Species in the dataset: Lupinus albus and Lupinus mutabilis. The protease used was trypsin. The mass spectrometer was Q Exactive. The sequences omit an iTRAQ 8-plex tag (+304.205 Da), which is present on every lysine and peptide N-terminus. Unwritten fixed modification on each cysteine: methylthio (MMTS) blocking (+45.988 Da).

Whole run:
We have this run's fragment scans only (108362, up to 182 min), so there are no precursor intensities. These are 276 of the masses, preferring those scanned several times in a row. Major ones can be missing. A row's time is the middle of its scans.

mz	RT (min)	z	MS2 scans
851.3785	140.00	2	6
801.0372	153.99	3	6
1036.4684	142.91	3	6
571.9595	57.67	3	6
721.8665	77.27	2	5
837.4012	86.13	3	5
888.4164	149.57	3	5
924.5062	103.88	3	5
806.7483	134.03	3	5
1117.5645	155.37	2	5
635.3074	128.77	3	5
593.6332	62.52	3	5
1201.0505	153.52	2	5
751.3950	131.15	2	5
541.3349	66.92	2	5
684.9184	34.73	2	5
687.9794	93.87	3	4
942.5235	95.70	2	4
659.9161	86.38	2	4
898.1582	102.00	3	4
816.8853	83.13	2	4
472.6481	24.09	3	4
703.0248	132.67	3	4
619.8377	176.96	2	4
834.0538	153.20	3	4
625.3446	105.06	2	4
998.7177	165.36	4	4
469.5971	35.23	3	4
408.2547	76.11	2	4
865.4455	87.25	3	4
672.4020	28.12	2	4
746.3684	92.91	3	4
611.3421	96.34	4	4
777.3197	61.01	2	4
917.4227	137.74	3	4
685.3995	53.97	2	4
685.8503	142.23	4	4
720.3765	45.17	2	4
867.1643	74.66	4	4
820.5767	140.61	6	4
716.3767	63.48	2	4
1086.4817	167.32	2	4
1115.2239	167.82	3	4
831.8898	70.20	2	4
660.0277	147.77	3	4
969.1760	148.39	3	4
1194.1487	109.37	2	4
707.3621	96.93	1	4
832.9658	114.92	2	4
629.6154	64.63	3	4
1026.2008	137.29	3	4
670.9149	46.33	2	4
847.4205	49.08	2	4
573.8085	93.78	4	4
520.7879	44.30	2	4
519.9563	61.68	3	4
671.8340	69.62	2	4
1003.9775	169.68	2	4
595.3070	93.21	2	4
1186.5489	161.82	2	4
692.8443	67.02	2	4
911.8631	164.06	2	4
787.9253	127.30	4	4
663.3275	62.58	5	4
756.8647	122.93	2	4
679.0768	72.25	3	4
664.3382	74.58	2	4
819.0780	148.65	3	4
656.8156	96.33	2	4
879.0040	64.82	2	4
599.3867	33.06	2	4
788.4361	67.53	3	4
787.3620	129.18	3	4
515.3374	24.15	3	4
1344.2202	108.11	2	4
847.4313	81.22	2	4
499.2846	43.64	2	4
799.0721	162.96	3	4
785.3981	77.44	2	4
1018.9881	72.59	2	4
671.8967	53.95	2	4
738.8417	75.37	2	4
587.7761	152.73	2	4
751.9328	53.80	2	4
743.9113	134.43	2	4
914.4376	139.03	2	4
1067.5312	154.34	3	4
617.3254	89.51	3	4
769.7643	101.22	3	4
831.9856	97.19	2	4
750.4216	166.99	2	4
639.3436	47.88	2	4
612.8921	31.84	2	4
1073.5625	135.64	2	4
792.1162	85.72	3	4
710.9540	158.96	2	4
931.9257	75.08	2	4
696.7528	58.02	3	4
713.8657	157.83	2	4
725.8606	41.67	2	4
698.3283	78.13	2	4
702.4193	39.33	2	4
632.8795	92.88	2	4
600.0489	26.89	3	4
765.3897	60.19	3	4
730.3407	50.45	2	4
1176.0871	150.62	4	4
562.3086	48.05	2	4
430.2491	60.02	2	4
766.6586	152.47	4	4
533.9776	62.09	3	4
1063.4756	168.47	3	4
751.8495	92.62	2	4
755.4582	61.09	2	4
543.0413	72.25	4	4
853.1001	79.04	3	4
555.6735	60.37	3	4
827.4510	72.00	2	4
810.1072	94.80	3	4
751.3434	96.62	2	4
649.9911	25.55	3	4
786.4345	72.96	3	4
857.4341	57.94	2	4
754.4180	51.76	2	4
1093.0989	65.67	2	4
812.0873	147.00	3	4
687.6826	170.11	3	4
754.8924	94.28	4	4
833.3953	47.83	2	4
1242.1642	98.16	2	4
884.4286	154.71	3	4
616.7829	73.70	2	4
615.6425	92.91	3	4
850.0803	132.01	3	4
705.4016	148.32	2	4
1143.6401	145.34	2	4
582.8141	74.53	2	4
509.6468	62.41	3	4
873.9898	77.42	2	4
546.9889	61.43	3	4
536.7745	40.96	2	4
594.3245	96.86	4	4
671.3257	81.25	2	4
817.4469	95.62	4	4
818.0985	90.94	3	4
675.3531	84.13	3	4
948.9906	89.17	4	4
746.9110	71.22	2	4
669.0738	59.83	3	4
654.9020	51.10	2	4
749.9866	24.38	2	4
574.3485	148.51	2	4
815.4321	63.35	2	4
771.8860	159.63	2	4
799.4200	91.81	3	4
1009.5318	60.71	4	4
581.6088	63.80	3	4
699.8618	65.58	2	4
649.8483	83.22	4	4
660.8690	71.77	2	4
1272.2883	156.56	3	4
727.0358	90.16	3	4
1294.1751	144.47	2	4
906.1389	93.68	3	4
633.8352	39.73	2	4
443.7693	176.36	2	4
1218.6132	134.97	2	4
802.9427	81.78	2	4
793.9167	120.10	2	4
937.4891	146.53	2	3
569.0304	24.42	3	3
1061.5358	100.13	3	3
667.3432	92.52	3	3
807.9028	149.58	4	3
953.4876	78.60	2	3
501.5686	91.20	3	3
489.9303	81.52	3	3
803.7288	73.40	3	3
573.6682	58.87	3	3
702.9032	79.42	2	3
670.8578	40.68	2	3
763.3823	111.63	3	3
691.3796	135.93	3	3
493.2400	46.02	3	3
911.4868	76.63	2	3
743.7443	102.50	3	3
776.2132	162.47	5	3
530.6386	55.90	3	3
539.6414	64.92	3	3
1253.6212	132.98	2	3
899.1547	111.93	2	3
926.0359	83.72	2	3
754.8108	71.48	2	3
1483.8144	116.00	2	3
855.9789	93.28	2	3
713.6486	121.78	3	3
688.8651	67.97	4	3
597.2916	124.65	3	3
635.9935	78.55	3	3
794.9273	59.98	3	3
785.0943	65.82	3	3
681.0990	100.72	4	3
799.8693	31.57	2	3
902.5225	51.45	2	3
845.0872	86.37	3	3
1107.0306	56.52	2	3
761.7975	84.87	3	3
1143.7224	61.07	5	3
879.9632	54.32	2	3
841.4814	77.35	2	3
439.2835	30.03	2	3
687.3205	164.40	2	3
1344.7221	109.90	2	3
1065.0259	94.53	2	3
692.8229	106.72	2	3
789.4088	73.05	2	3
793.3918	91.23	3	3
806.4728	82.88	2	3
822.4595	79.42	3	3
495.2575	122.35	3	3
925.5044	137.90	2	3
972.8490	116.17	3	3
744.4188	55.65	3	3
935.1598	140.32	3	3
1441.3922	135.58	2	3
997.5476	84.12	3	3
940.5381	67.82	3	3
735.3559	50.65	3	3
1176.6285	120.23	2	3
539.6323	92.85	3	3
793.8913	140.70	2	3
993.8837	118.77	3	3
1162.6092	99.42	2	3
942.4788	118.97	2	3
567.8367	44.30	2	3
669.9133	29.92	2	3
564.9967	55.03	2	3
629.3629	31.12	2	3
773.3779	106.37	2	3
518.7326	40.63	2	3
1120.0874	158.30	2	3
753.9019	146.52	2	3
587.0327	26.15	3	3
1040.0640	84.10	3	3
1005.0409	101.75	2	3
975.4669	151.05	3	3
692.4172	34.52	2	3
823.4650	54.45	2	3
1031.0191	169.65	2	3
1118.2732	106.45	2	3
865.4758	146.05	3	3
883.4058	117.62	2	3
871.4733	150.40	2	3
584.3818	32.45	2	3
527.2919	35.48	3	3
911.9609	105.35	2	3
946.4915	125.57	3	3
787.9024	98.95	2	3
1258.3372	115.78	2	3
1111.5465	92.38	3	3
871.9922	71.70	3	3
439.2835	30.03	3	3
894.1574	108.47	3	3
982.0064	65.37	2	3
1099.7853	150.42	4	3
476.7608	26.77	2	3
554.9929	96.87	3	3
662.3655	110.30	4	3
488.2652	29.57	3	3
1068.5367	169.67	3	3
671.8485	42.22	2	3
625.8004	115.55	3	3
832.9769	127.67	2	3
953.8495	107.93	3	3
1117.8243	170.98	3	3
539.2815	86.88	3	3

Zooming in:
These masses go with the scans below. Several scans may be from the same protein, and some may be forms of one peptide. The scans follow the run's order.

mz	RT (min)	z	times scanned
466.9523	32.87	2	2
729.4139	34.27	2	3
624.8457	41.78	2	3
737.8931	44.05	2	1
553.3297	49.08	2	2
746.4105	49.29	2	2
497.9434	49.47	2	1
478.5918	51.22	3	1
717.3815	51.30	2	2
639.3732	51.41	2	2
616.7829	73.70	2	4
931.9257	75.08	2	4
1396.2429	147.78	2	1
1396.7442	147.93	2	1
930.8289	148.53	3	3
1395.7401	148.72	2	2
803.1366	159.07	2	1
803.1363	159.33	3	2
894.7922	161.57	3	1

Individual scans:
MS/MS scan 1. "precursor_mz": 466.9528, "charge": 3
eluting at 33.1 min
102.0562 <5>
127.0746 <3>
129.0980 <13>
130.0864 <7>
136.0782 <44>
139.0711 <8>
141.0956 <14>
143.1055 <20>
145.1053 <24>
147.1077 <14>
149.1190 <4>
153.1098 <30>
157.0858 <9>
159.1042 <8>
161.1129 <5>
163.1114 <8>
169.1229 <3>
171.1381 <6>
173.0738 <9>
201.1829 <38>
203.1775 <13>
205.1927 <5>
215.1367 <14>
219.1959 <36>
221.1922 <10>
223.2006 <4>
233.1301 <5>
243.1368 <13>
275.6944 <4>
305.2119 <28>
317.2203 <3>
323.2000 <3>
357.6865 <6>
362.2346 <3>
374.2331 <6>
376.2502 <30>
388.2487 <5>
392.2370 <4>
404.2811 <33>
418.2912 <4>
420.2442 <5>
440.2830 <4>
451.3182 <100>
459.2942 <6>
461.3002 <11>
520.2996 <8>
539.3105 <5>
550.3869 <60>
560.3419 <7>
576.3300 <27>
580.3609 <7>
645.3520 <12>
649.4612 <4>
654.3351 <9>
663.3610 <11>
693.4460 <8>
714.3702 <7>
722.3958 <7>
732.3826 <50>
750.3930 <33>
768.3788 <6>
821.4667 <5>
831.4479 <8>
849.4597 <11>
Identified fragments:
y1 +K 451.3182
y2 +V 550.3869
y2++ 275.6944
y3 +V 649.4612
b1 +V 404.2811
b2 +G 461.3002
b3 +D 576.3300
b4 +S 663.3610
b5 +S 750.3930
b6 +V 849.4597
b4-H2O 645.3520
b5-H2O 732.3826
b6-H2O 831.4479
a5 722.3958
a6 821.4667
tag ion 305.2119
Best candidate: VGDSSVVK (prob. 99%)
From: a variant or close relative of Pyruvate kinase (Lalb_Chr02g0155241, A0A6A4R2M2, Lupinus albus)

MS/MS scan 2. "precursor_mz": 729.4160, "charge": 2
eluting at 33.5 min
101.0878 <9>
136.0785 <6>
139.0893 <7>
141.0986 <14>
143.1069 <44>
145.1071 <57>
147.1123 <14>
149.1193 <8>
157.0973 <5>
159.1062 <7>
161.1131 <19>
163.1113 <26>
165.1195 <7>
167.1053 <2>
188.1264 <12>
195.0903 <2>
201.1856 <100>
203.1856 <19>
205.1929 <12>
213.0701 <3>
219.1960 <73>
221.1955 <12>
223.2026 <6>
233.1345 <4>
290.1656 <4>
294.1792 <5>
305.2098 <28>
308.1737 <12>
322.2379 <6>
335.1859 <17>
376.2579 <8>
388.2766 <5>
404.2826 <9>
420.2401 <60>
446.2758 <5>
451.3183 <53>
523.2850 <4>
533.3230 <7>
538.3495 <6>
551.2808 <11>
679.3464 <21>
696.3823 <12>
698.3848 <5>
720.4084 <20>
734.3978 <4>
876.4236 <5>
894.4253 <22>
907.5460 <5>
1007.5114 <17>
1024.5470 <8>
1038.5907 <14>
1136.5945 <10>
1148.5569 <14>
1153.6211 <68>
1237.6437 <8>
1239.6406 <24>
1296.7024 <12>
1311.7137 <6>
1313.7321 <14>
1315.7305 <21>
Identified fragments:
y1 +K 451.3183
y5 907.5460
y6 +M 1038.5907
b1 +D 420.2401
b2 +M 551.2808
b3 +Q 679.3464
b5 +TN 894.4253
b6 +I 1007.5114
b5-H2O 876.4236
a2 523.2850
precursor-H2O++ 720.4084
tag ion 305.2098
Best candidate: DMQTNIK (prob. 50%)
From: Signal recognition particle 54 kDa protein (Lalb_Chr04g0262351, A0A6A4QRD1, Lupinus albus), if the peptide is right

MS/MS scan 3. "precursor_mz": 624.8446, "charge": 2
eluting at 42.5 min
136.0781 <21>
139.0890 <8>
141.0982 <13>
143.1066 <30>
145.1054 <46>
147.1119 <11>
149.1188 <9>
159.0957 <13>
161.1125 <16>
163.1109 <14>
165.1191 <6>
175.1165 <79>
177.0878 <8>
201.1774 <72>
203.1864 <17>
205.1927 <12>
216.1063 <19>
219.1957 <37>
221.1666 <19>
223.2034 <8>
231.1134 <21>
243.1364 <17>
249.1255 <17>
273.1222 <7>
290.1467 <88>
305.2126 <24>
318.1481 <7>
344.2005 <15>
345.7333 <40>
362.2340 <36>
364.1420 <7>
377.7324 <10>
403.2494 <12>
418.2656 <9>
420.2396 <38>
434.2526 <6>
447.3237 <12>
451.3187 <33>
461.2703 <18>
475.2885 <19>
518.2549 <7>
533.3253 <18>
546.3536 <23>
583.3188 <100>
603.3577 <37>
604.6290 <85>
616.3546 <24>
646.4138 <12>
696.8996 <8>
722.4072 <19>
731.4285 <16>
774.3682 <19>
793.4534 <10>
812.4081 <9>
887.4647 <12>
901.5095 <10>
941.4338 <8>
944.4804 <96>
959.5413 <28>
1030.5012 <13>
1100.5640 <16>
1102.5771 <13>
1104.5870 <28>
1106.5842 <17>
Identified fragments: no ion series assigned
Best candidate: no confident match

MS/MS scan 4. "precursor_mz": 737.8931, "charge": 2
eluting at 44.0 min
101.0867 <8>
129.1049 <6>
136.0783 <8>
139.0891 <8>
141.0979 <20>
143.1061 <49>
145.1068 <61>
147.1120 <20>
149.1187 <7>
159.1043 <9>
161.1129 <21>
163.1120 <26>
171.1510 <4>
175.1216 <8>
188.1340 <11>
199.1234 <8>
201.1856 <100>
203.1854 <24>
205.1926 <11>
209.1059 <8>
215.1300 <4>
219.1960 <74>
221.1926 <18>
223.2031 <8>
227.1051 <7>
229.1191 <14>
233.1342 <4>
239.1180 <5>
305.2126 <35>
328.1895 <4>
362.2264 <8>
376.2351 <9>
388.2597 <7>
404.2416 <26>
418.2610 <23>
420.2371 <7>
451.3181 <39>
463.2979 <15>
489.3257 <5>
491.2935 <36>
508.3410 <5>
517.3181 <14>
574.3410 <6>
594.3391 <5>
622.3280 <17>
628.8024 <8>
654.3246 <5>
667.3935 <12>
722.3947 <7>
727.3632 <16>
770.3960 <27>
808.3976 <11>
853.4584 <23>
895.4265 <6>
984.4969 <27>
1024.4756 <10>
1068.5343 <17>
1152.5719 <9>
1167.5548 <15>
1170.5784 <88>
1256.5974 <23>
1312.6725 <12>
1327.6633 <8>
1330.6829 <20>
Identified fragments:
y1 +K 451.3181
y3 +SE 667.3935
y5 +GE 853.4584
y6 +M 984.4969
b1 +W 491.2935
b2 +M 622.3280
b4 +GE 808.3976
b5 +S 895.4265
b6 +E 1024.4756
a1 463.2979
a2 594.3391
tag ion 305.2126
Best candidate: WMGESEK (prob. 99%)
From: Putative vesicle-fusing ATPase (Lalb_Chr14g0374101, A0A6A4PGB9, Lupinus albus)

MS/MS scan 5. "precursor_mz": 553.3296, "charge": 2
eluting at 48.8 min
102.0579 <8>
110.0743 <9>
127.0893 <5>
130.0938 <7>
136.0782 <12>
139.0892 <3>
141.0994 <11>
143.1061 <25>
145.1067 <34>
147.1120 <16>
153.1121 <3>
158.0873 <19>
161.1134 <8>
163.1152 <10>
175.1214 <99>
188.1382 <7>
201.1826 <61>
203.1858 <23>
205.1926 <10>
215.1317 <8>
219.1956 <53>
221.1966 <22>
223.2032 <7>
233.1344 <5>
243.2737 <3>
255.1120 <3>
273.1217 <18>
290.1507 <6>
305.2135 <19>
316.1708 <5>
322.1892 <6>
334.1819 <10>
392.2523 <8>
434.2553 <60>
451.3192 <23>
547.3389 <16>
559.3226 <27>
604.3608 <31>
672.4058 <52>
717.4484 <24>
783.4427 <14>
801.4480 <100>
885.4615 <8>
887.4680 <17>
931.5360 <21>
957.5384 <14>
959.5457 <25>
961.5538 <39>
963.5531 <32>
Identified fragments:
y1 +R 175.1214
y2 +D 290.1507
y5 +GLV 559.3226
y6 +L 672.4058
b1 +E 434.2553
b2 +L 547.3389
b3 +G 604.3608
b4 +L 717.4484
b6 +VD 931.5360
y2-NH3 273.1217
tag ion 305.2135
Best candidate: ELGLVDR (prob. 98%)
From: threonine synthase (Lalb_Chr14g0372641, A0A6A4PG20, Lupinus albus)

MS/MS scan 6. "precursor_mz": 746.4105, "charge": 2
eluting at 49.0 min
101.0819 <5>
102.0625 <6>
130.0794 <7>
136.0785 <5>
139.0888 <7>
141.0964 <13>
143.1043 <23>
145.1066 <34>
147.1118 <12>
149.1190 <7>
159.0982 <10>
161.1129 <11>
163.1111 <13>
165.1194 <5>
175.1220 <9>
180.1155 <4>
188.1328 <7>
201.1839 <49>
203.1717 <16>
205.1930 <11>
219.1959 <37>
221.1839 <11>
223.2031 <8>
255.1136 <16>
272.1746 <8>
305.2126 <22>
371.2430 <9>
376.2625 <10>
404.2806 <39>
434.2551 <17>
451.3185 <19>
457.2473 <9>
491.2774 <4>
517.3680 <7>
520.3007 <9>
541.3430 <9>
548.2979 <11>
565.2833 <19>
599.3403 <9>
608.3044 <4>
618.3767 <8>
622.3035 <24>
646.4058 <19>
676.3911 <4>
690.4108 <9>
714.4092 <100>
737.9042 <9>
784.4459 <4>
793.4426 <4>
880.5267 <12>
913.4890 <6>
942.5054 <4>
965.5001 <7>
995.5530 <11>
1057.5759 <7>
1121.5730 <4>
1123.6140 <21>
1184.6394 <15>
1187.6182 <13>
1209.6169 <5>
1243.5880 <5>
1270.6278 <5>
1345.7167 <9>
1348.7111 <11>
Identified fragments:
y1 +R 175.1220
y2 +P 272.1746
y3 +V 371.2430
y5 +VE 599.3403
b2 +QD 548.2979
b7 1121.5730
y8-CH4SO 880.5267
y9-CH4SO 995.5530
a2 520.3007
precursor-CH4SO++ 714.4092
precursor-NH3++ 737.9042
tag ion 305.2126
Best candidate: QDM(ox)VVVEVPR (prob. 90%)
From: Chalcone synthase 6 (Lalb_Chr05g0211281, A0A6A5MML1, Lupinus albus)

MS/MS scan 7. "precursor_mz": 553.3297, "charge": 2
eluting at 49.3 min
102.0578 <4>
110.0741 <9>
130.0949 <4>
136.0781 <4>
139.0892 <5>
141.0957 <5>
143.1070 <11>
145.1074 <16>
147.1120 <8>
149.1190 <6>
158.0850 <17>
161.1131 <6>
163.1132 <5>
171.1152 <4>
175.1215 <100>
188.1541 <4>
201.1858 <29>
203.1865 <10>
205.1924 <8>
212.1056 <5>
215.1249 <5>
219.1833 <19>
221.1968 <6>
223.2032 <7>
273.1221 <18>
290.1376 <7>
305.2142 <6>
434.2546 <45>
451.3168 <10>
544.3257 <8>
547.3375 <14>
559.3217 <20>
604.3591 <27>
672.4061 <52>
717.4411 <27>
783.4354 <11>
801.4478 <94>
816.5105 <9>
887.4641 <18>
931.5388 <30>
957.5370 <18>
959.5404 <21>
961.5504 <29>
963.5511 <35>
The same precursor as scan 5. Shared peaks include that scan's b1, b2, b3, b4, b6, y1, y5 and y6.
Identified fragments:
y1 +R 175.1215
y5 559.3217
y6 +L 672.4061
b1 +E 434.2546
b2 +L 547.3375
b3 +G 604.3591
b4 +L 717.4411
b5 +V 816.5105
b6 +D 931.5388
y2-NH3 273.1221
precursor-H2O++ 544.3257
tag ion 305.2142
Best candidate: ELGLVDR (prob. 98%)
From: threonine synthase (Lalb_Chr14g0372641, A0A6A4PG20, Lupinus albus)

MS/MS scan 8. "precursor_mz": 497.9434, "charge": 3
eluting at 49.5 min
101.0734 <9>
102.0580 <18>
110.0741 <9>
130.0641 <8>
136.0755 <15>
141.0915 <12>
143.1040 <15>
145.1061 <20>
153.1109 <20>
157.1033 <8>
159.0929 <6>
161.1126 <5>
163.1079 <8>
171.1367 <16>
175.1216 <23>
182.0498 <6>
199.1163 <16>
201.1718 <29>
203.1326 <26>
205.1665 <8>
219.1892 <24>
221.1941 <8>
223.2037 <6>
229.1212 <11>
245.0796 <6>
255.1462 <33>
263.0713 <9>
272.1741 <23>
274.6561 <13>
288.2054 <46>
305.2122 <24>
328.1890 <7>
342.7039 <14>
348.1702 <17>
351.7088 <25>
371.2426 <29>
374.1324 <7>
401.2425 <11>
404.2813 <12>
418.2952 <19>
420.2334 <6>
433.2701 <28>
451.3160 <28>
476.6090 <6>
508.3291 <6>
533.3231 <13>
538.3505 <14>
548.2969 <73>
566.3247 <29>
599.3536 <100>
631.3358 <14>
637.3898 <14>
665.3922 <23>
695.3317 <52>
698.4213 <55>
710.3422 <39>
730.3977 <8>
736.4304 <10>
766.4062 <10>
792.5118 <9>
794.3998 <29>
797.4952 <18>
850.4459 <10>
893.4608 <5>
Same neutral mass as scan 6, at another charge and at about the same time. The peaks in common include that scan's b2, y1, y2, y3 and y5.
Identified fragments:
y1 +R 175.1216
y2 +P 272.1741
y3 +V 371.2426
y5 +VE 599.3536
y6 +V 698.4213
y7 +V 797.4952
b1 +Q 433.2701
b2 +D 548.2969
b3 +M(ox) 695.3317
b4 +V 794.3998
b5 +V 893.4608
y2-NH3 255.1462
b3-CH4SO 631.3358
a4 766.4062
precursor-CH4SO+++ 476.6090
int VVE 328.1890
tag ion 305.2122
Best candidate: QDM(ox)VVVEVPR (prob. 99%)
From: Chalcone synthase 6 (Lalb_Chr05g0211281, A0A6A5MML1, Lupinus albus)

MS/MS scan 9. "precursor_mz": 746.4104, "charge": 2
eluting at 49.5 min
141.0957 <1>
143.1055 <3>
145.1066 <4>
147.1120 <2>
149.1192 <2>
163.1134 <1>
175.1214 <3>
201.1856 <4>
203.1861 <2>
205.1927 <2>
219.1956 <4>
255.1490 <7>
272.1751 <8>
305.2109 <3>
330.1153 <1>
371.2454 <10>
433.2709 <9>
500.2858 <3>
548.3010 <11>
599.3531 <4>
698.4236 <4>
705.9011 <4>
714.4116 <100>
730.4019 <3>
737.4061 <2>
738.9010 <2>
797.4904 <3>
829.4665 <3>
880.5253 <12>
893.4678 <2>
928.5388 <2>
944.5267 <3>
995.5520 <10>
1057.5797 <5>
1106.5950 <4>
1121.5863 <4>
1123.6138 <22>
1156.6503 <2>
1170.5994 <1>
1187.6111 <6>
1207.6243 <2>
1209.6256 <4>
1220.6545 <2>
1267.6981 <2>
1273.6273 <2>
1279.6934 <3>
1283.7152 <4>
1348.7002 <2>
Same precursor as scan 6. The peaks in common include that scan's b2, b7, y1, y2, y3 and y5.
Identified fragments:
y1 +R 175.1214
y2 +P 272.1751
y3 +V 371.2454
y4 +E 500.2858
y5 +V 599.3531
y6 +V 698.4236
y7 +V 797.4904
y8 +M(ox) 944.5267
b1 +Q 433.2709
b2 +D 548.3010
b5 +M(ox)VV 893.4678
b7 +VE 1121.5863
b8 +V 1220.6545
y2-NH3 255.1490
y8-CH4SO 880.5253
y9-CH4SO 995.5520
b4-CH4SO 730.4019
b6-CH4SO 928.5388
b8-CH4SO 1156.6503
precursor-CH4SO++ 714.4116
precursor-H2O++ 737.4061
Best candidate: QDM(ox)VVVEVPR (prob. 99%)
From: Chalcone synthase 6 (Lalb_Chr05g0211281, A0A6A5MML1, Lupinus albus)

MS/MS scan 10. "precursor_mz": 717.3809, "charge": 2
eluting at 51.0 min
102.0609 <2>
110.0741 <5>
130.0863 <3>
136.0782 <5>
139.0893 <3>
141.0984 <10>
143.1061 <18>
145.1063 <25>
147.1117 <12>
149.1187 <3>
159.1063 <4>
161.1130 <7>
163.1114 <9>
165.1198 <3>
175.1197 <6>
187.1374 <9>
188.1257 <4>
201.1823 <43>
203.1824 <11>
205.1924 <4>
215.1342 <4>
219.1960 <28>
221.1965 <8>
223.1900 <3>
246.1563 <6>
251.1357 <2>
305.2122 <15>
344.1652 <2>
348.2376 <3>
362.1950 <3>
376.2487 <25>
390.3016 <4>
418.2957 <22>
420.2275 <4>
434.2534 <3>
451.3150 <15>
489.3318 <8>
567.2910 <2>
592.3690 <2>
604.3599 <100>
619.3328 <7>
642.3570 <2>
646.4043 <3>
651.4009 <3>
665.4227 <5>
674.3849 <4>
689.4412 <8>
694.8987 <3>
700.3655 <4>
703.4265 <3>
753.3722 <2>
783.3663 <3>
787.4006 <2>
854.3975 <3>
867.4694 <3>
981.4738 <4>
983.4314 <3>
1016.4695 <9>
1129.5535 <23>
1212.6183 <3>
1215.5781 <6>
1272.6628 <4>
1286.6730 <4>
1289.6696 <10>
Identified fragments:
y1 +K 451.3150
y3 +AE 651.4009
y5 +SE 867.4694
y6 +C 1016.4695
b1 +I 418.2957
b2 +C 567.2910
b4 +SE 783.3663
b5 +A 854.3975
b6 +E 983.4314
a1 390.3016
tag ion 305.2122
Best candidate: ICSEAEK (prob. 90%)
From: Pyruvate kinase (Lalb_Chr02g0155241, A0A6A4R2M2, Lupinus albus)

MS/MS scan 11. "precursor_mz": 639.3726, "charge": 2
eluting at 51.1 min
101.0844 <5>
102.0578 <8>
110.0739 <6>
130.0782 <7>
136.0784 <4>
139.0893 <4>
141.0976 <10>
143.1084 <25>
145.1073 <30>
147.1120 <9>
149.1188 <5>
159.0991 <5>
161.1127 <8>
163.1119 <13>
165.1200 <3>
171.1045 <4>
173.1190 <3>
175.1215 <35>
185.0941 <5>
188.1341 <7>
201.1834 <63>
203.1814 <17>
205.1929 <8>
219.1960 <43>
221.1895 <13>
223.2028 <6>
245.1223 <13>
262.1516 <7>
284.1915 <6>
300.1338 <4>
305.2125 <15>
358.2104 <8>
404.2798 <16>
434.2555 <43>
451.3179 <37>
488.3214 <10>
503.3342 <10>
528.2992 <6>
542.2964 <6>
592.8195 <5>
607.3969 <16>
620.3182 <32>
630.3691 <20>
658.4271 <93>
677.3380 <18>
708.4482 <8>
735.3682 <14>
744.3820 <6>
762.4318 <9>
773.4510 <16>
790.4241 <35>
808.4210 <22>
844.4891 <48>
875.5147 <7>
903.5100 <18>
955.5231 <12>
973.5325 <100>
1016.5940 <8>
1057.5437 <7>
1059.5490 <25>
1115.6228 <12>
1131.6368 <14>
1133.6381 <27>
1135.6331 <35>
Identified fragments:
y1 +R 175.1215
y2 +S 262.1516
y4 +IL 488.3214
y6 +GI 658.4271
y7 +D 773.4510
y8 +A 844.4891
b1 +E 434.2555
b3 +AD 620.3182
b4 +G 677.3380
b5 +I 790.4241
b6 +I 903.5100
b7 +L 1016.5940
y2-NH3 245.1223
y3-NH3 358.2104
a5 762.4318
a6 875.5147
precursor-H2O++ 630.3691
tag ion 305.2125
Best candidate: EADGIILSR (prob. 99%)
From: Pyruvate kinase (Lalb_Chr02g0155241, A0A6A4R2M2, Lupinus albus)

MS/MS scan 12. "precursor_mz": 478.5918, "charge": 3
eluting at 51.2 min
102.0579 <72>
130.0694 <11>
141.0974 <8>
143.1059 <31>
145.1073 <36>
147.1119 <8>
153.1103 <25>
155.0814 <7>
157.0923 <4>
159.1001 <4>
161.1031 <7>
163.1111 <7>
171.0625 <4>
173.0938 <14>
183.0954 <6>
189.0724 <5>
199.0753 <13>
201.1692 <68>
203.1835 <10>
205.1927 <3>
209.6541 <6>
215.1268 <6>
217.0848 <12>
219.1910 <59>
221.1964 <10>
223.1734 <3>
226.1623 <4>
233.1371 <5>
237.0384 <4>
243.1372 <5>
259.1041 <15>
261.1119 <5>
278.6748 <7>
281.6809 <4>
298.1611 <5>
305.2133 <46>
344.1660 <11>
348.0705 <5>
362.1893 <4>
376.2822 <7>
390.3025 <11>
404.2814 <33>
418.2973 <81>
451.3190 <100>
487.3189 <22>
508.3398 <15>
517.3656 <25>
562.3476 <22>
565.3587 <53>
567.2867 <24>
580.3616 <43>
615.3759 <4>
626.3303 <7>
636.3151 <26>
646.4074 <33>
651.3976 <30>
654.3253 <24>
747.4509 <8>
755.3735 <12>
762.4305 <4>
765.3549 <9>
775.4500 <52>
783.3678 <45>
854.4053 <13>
The same neutral mass as scan 10, in a different charge state and at about the same time. Recurring here: scan 10's b1, b4, b5, y1 and y3.
Identified fragments:
y1 +K 451.3190
y1++ 226.1623
y2 +E 580.3616
y3 +A 651.3976
b1 +I 418.2973
b3 +CS 654.3253
b4 +E 783.3678
b5 +A 854.4053
y2-H2O 562.3476
y2-H2O++ 281.6809
y4-H2O 762.4305
b3-H2O 636.3151
b4-H2O 765.3549
a1 390.3025
a3 626.3303
a4 755.3735
tag ion 305.2133
Best candidate: ICSEAEK (prob. 99%)
From: Pyruvate kinase (Lalb_Chr02g0155241, A0A6A4R2M2, Lupinus albus)

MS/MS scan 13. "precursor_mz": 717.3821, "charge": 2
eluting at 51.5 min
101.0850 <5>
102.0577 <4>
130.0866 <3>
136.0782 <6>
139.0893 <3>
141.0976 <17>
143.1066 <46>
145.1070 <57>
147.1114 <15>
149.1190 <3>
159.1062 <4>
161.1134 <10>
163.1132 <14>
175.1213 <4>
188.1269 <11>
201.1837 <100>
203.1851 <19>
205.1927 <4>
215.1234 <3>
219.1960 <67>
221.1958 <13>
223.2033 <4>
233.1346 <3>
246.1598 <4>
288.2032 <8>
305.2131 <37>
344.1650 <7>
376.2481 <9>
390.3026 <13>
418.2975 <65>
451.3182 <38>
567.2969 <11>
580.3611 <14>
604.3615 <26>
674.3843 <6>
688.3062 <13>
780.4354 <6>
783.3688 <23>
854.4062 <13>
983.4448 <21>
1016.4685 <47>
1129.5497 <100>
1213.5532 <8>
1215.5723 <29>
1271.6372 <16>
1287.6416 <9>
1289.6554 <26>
Same precursor as scan 10. Recurring here: scan 10's b1, b2, b4, b5, b6, y1 and y6.
Identified fragments:
y1 +K 451.3182
y2 +E 580.3611
y4 +EA 780.4354
y6 +CS 1016.4685
b1 +I 418.2975
b2 +C 567.2969
b4 +SE 783.3688
b5 +A 854.4062
b6 +E 983.4448
a1 390.3026
tag ion 305.2131
Best candidate: ICSEAEK (prob. 99%)
From: Pyruvate kinase (Lalb_Chr02g0155241, A0A6A4R2M2, Lupinus albus)

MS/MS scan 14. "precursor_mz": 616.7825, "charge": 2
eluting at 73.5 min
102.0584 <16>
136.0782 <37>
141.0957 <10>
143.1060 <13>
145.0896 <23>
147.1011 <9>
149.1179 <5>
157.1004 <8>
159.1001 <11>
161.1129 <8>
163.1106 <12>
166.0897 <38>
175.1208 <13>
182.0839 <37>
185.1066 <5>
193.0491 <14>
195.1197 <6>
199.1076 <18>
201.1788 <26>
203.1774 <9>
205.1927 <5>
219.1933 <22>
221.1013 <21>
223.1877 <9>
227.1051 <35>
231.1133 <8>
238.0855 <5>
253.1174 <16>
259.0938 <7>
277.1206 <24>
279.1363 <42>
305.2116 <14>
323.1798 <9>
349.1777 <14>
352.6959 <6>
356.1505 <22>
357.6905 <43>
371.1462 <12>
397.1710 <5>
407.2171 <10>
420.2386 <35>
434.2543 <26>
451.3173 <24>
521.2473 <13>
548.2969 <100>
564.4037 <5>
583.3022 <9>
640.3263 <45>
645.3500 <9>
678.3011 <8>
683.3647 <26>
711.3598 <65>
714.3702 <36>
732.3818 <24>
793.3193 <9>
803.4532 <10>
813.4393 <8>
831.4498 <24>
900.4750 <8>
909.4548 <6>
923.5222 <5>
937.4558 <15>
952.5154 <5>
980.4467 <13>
Identified fragments:
y2 +AY 253.1174
b1 +E 434.2543
b2 +N 548.2969
b3 +P 645.3500
b4 +S 732.3818
b5 +V 831.4498
b6 +C 980.4467
b4-H2O 714.3702
b5-H2O 813.4393
a5 803.4532
tag ion 305.2116
Best candidate: ENPSVCAY (prob. 99%)
From: Chalcone synthase 6 (Lalb_Chr05g0211281, A0A6A5MML1, Lupinus albus)

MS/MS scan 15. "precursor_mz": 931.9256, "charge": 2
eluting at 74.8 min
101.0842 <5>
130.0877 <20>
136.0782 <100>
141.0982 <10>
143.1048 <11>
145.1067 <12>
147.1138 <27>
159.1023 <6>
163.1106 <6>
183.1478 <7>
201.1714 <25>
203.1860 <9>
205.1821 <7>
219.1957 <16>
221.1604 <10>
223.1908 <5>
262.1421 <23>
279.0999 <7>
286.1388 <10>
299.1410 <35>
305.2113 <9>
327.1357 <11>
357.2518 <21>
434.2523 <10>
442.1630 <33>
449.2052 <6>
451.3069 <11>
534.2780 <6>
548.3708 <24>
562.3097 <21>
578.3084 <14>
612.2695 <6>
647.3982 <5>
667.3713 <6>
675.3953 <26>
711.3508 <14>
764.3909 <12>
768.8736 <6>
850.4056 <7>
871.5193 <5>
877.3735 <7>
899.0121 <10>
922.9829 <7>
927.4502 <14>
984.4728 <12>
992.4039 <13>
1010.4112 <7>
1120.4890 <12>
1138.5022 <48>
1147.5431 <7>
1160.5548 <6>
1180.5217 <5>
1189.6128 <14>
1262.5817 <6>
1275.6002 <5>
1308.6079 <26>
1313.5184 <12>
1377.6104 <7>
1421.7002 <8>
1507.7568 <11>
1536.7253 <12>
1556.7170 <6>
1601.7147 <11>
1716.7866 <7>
Identified fragments: no ion series assigned
Best candidate: unknown

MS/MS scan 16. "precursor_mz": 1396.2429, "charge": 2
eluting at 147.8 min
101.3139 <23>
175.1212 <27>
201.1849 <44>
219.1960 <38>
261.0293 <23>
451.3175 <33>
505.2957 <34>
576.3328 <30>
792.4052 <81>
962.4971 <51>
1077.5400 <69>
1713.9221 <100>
Identified fragments:
y1 +R 175.1212
y17 1713.9221
b2 +AE 505.2957
b3 +A 576.3328
b5 +TD 792.4052
b7 +VA 962.4971
b8 +N(deam) 1077.5400
Best candidate: AEATDVAN(deam)AVLDGSDAILLGAETLR selected as M+1 (prob. 90%)
From: Pyruvate kinase (Lalb_Chr02g0155241, A0A6A4R2M2, Lupinus albus)

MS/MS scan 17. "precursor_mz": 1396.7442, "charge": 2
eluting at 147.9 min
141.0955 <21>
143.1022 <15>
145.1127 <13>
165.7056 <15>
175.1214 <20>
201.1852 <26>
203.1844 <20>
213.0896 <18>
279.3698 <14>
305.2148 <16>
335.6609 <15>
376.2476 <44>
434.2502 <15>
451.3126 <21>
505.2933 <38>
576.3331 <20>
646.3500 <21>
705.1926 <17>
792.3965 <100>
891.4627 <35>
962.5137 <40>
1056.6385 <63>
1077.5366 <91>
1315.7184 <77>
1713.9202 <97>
Identified fragments:
y1 +R 175.1214
y6 646.3500
y10 1056.6385
y13 +GSD 1315.7184
y17 1713.9202
b1 +A 376.2476
b2 +E 505.2933
b3 +A 576.3331
b5 +TD 792.3965
b6 +V 891.4627
b7 +A 962.5137
b8 +N(deam) 1077.5366
Best candidate: AEATDVAN(deam)AVLDGSDAILLGAETLR selected as M+2 (prob. 90%)
From: Pyruvate kinase (Lalb_Chr02g0155241, A0A6A4R2M2, Lupinus albus)

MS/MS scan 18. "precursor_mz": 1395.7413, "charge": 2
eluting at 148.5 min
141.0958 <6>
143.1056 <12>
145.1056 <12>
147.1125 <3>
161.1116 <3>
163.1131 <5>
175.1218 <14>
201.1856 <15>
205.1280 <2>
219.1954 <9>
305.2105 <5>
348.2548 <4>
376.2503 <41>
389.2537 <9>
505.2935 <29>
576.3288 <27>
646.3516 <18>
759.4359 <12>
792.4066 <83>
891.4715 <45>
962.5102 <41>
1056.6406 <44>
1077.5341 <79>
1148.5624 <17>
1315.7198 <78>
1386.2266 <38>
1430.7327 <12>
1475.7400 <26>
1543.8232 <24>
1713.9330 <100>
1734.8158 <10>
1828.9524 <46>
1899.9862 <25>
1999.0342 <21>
Identified fragments:
y1 +R 175.1218
y3 +TL 389.2537
y6 +GAE 646.3516
y7 +L 759.4359
y10 +AIL 1056.6406
y13 +GSD 1315.7198
y14 +D 1430.7327
y15 +L 1543.8232
y17 +AV 1713.9330
y18 +N(deam) 1828.9524
y19 +A 1899.9862
y20 +V 1999.0342
b1 +A 376.2503
b2 +E 505.2935
b3 +A 576.3288
b5 +TD 792.4066
b6 +V 891.4715
b7 +A 962.5102
b8 +N(deam) 1077.5341
b9 +A 1148.5624
b12 +VLD 1475.7400
b15 +GSD 1734.8158
a1 348.2548
tag ion 305.2105
Best candidate: AEATDVAN(deam)AVLDGSDAILLGAETLR (prob. 99%)
From: Pyruvate kinase (Lalb_Chr02g0155241, A0A6A4R2M2, Lupinus albus)

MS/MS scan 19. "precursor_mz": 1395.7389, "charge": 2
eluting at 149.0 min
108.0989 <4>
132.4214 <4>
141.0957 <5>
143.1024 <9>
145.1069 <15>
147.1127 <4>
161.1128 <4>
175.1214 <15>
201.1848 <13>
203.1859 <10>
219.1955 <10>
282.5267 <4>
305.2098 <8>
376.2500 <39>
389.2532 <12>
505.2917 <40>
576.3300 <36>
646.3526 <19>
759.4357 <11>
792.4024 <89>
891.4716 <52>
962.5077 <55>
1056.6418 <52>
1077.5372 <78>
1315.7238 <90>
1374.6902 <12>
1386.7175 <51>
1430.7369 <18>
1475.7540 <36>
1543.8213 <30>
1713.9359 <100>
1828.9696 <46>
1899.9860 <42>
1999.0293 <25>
Same precursor as scan 18. Shared peaks include scan 18's y7, y10, y13, y14, y15, y17, y18 and y19.
Identified fragments:
y1 +R 175.1214
y3 +TL 389.2532
y6 +GAE 646.3526
y7 +L 759.4357
y10 +AIL 1056.6418
y13 +GSD 1315.7238
y14 +D 1430.7369
y15 +L 1543.8213
y17 +AV 1713.9359
y18 +N(deam) 1828.9696
y19 +A 1899.9860
b1 +A 376.2500
b2 +E 505.2917
b3 +A 576.3300
b5 +TD 792.4024
b6 +V 891.4716
b7 +A 962.5077
b8 +N(deam) 1077.5372
b12 1475.7540
precursor-H2O++ 1386.7175
Best candidate: AEATDVAN(deam)AVLDGSDAILLGAETLR (prob. 99%)
From: Pyruvate kinase (Lalb_Chr02g0155241, A0A6A4R2M2, Lupinus albus)

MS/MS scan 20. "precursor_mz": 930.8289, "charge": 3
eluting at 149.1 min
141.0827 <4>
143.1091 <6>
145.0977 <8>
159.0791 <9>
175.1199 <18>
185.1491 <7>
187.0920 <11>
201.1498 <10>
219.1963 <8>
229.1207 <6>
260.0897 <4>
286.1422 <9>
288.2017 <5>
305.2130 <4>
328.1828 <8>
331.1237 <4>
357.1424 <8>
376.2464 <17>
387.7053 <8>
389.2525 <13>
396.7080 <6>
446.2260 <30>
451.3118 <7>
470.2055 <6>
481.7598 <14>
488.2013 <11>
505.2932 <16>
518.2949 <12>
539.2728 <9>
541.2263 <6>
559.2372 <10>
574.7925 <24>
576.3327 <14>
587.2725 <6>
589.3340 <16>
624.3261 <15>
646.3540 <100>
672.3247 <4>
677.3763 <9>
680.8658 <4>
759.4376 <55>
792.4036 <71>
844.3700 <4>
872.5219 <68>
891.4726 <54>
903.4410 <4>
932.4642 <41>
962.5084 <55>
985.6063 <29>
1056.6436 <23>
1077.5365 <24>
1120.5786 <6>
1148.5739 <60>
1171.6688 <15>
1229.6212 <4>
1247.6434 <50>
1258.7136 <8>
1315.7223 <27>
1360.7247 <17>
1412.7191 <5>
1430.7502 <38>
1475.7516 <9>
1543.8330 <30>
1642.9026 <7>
The same neutral mass as scan 19, in a different charge state and at about the same time. The peaks in common include scan 19's y1, y3, y6, y7, y10, y13, y14 and y15.
Identified fragments:
y1 +R 175.1199
y2 +L 288.2017
y3 +T 389.2525
y4 +E 518.2949
y5 +A 589.3340
y6 +G 646.3540
y7 +L 759.4376
y8 +L 872.5219
y9 +I 985.6063
y10 +A 1056.6436
y11 +D 1171.6688
y12 +S 1258.7136
y13 +G 1315.7223
y14 +D 1430.7502
y15 +L 1543.8330
y16 +V 1642.9026
b1 +A 376.2464
b2 +E 505.2932
b3 +A 576.3327
b4 +T 677.3763
b5 +D 792.4036
b6 +V 891.4726
b7 +A 962.5084
b8 +N(deam) 1077.5365
b9 +A 1148.5739
b10 +V 1247.6434
b11 +L 1360.7247
b12 +D 1475.7516
b10-H2O 1229.6212
a9 1120.5786
int LD 229.1207
int DGS 260.0897
int DVA 286.1422
int GSDA 331.1237
tag ion 305.2130
Best candidate: AEATDVAN(deam)AVLDGSDAILLGAETLR (prob. 99%)
From: Pyruvate kinase (Lalb_Chr02g0155241, A0A6A4R2M2, Lupinus albus)

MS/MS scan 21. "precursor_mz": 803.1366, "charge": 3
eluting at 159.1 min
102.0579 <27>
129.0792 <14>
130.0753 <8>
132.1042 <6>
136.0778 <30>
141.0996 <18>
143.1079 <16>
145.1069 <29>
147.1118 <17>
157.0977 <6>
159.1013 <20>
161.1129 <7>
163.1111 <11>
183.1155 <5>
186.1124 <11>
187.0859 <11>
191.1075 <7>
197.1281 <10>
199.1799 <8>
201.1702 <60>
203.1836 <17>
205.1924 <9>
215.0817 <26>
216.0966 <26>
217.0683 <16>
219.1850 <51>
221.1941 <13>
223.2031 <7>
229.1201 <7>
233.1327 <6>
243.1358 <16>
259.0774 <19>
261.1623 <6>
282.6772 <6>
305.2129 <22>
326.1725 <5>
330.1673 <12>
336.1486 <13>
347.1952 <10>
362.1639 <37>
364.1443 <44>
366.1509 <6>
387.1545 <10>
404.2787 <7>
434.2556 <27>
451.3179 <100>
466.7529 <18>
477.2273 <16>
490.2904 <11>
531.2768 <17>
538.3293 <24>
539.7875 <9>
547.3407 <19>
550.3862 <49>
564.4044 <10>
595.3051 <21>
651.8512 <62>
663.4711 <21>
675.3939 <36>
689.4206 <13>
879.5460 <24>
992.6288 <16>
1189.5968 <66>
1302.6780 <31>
Identified fragments:
y1 +K 451.3179
y2 +V 550.3862
y3 +I 663.4711
y5 +SE 879.5460
y6 +L 992.6288
b1 +E 434.2556
b2 +L 547.3407
b3 +Q 675.3939
b7 1189.5968
b8 +L 1302.6780
int LSE 330.1673
tag ion 305.2129
Best candidate: ELQQEEQLILSEIVK (prob. 99%)
From: CCDC22 coiled-coil domain-containing protein (LLUT_LOCUS10797, A0AAV1WKF0, Lupinus luteus)

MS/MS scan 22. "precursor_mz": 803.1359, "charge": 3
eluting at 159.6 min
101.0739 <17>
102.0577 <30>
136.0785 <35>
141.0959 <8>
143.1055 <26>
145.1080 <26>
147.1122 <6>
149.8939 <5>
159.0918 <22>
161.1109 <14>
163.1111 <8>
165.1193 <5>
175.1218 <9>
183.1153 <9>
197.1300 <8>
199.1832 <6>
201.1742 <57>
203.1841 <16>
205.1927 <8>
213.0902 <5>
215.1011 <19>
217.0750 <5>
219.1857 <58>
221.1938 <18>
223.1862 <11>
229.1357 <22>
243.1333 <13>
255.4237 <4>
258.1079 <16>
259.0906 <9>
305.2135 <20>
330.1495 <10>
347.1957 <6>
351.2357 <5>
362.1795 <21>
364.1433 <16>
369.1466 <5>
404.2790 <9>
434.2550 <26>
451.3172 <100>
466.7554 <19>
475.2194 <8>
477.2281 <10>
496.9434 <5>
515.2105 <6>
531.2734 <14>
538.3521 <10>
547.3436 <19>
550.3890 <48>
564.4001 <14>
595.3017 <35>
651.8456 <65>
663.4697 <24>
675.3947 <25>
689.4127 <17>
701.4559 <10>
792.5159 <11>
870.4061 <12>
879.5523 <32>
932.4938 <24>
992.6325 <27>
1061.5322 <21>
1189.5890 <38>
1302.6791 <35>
The same precursor as scan 21. Shared peaks include scan 21's b3, b7, b8, y1, y2, y3, y5 and y6.
Identified fragments:
y1 +K 451.3172
y2 +V 550.3890
y3 +I 663.4697
y4 +E 792.5159
y5 +S 879.5523
y6 +L 992.6325
b1 +E 434.2550
b2 +L 547.3436
b3 +Q 675.3947
b5 +QE 932.4938
b6 +E 1061.5322
b7 +Q 1189.5890
b8 +L 1302.6791
int QQEE 515.2105
tag ion 305.2135
Best candidate: ELQQEEQLILSEIVK (prob. 99%)
From: CCDC22 coiled-coil domain-containing protein (LLUT_LOCUS10797, A0AAV1WKF0, Lupinus luteus)

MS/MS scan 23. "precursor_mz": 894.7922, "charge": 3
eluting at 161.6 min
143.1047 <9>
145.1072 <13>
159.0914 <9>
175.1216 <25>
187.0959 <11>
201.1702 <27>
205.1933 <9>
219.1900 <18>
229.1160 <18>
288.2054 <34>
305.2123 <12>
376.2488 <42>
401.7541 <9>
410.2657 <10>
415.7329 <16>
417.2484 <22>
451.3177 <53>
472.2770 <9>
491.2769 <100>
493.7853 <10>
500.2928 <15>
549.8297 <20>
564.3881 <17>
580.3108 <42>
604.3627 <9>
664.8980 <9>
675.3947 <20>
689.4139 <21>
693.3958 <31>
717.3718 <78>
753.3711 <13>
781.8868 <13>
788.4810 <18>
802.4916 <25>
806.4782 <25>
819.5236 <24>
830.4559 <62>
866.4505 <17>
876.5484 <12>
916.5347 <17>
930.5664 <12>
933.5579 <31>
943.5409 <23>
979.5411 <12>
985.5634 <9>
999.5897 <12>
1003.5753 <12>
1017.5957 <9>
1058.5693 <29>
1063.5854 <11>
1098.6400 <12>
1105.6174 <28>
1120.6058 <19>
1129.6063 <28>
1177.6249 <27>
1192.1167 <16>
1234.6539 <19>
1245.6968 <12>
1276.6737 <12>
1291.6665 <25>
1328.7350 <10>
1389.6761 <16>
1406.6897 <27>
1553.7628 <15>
Identified fragments:
y1 +R 175.1216
y2 +I 288.2054
y3 +E 417.2484
y4 +Y 580.3108
y5 +L 693.3958
y6 +L 806.4782
y8 +EQ 1063.5854
y9 +G 1120.6058
y10 +G 1177.6249
y11 +N 1291.6665
y12 +D 1406.6897
y13 +F 1553.7628
b1 +A 376.2488
b2 +D 491.2769
b4 +PQ(deam) 717.3718
b5 +I 830.4559
b6 +I 943.5409
b7 +D 1058.5693
b8 +A 1129.6063
b9 +F 1276.6737
y7-H2O 916.5347
y12-NH3 1389.6761
tag ion 305.2123
Best candidate: ADPQ(deam)IIDAFDNGGEQLLYEIR (prob. 98%)
From: Rubisco accumulation factor 1.1, chloroplastic (LLUT_LOCUS17692, A0AAV1X6N5, Lupinus luteus)

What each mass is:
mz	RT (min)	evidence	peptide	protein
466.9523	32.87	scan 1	VGDSSVVK	a variant or close relative of Pyruvate kinase (A0A6A4R2M2)
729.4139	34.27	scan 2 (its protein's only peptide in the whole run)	DMQTNIK (uncertain)	Signal recognition particle 54 kDa protein (A0A6A4QRD1), if the peptide is right (rests on one peptide)
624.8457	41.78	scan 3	unknown	-
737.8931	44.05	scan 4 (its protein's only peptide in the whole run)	WMGESEK	Putative vesicle-fusing ATPase (A0A6A4PGB9) (rests on one peptide)
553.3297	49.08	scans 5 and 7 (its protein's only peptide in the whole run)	ELGLVDR	threonine synthase (A0A6A4PG20) (rests on one peptide)
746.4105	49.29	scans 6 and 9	QDM(ox)VVVEVPR	Chalcone synthase 6 (A0A6A5MML1)
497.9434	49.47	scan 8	QDM(ox)VVVEVPR	Chalcone synthase 6 (A0A6A5MML1)
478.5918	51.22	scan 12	ICSEAEK	Pyruvate kinase (A0A6A4R2M2)
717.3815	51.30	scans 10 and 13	ICSEAEK	Pyruvate kinase (A0A6A4R2M2)
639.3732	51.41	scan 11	EADGIILSR	Pyruvate kinase (A0A6A4R2M2)
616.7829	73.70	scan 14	ENPSVCAY	Chalcone synthase 6 (A0A6A5MML1)
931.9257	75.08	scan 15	unknown	-
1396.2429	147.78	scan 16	AEATDVAN(deam)AVLDGSDAILLGAETLR selected as M+1	Pyruvate kinase (A0A6A4R2M2)
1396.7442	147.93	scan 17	AEATDVAN(deam)AVLDGSDAILLGAETLR selected as M+2	Pyruvate kinase (A0A6A4R2M2)
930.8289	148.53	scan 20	AEATDVAN(deam)AVLDGSDAILLGAETLR	Pyruvate kinase (A0A6A4R2M2)
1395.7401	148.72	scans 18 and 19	AEATDVAN(deam)AVLDGSDAILLGAETLR	Pyruvate kinase (A0A6A4R2M2)
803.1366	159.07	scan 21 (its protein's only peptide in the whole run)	ELQQEEQLILSEIVK	CCDC22 coiled-coil domain-containing protein (A0AAV1WKF0) (rests on one peptide)
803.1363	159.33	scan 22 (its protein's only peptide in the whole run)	ELQQEEQLILSEIVK	CCDC22 coiled-coil domain-containing protein (A0AAV1WKF0) (rests on one peptide)
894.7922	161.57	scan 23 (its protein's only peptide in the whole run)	ADPQ(deam)IIDAFDNGGEQLLYEIR	Rubisco accumulation factor 1.1, chloroplastic (A0AAV1X6N5) (rests on one peptide)

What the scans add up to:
- Scans 1, 10, 11, 12, 13, 16, 17, 18, 19 and 20: 4 peptides of Pyruvate kinase (Lalb_Chr02g0155241, A0A6A4R2M2, Lupinus albus) or of its close relatives.
- Scans 6, 8, 9 and 14: 2 peptides of Chalcone synthase 6 (Lalb_Chr05g0211281, A0A6A5MML1, Lupinus albus). These scans cover residues 79-86 and 95-104 of its 389 residues.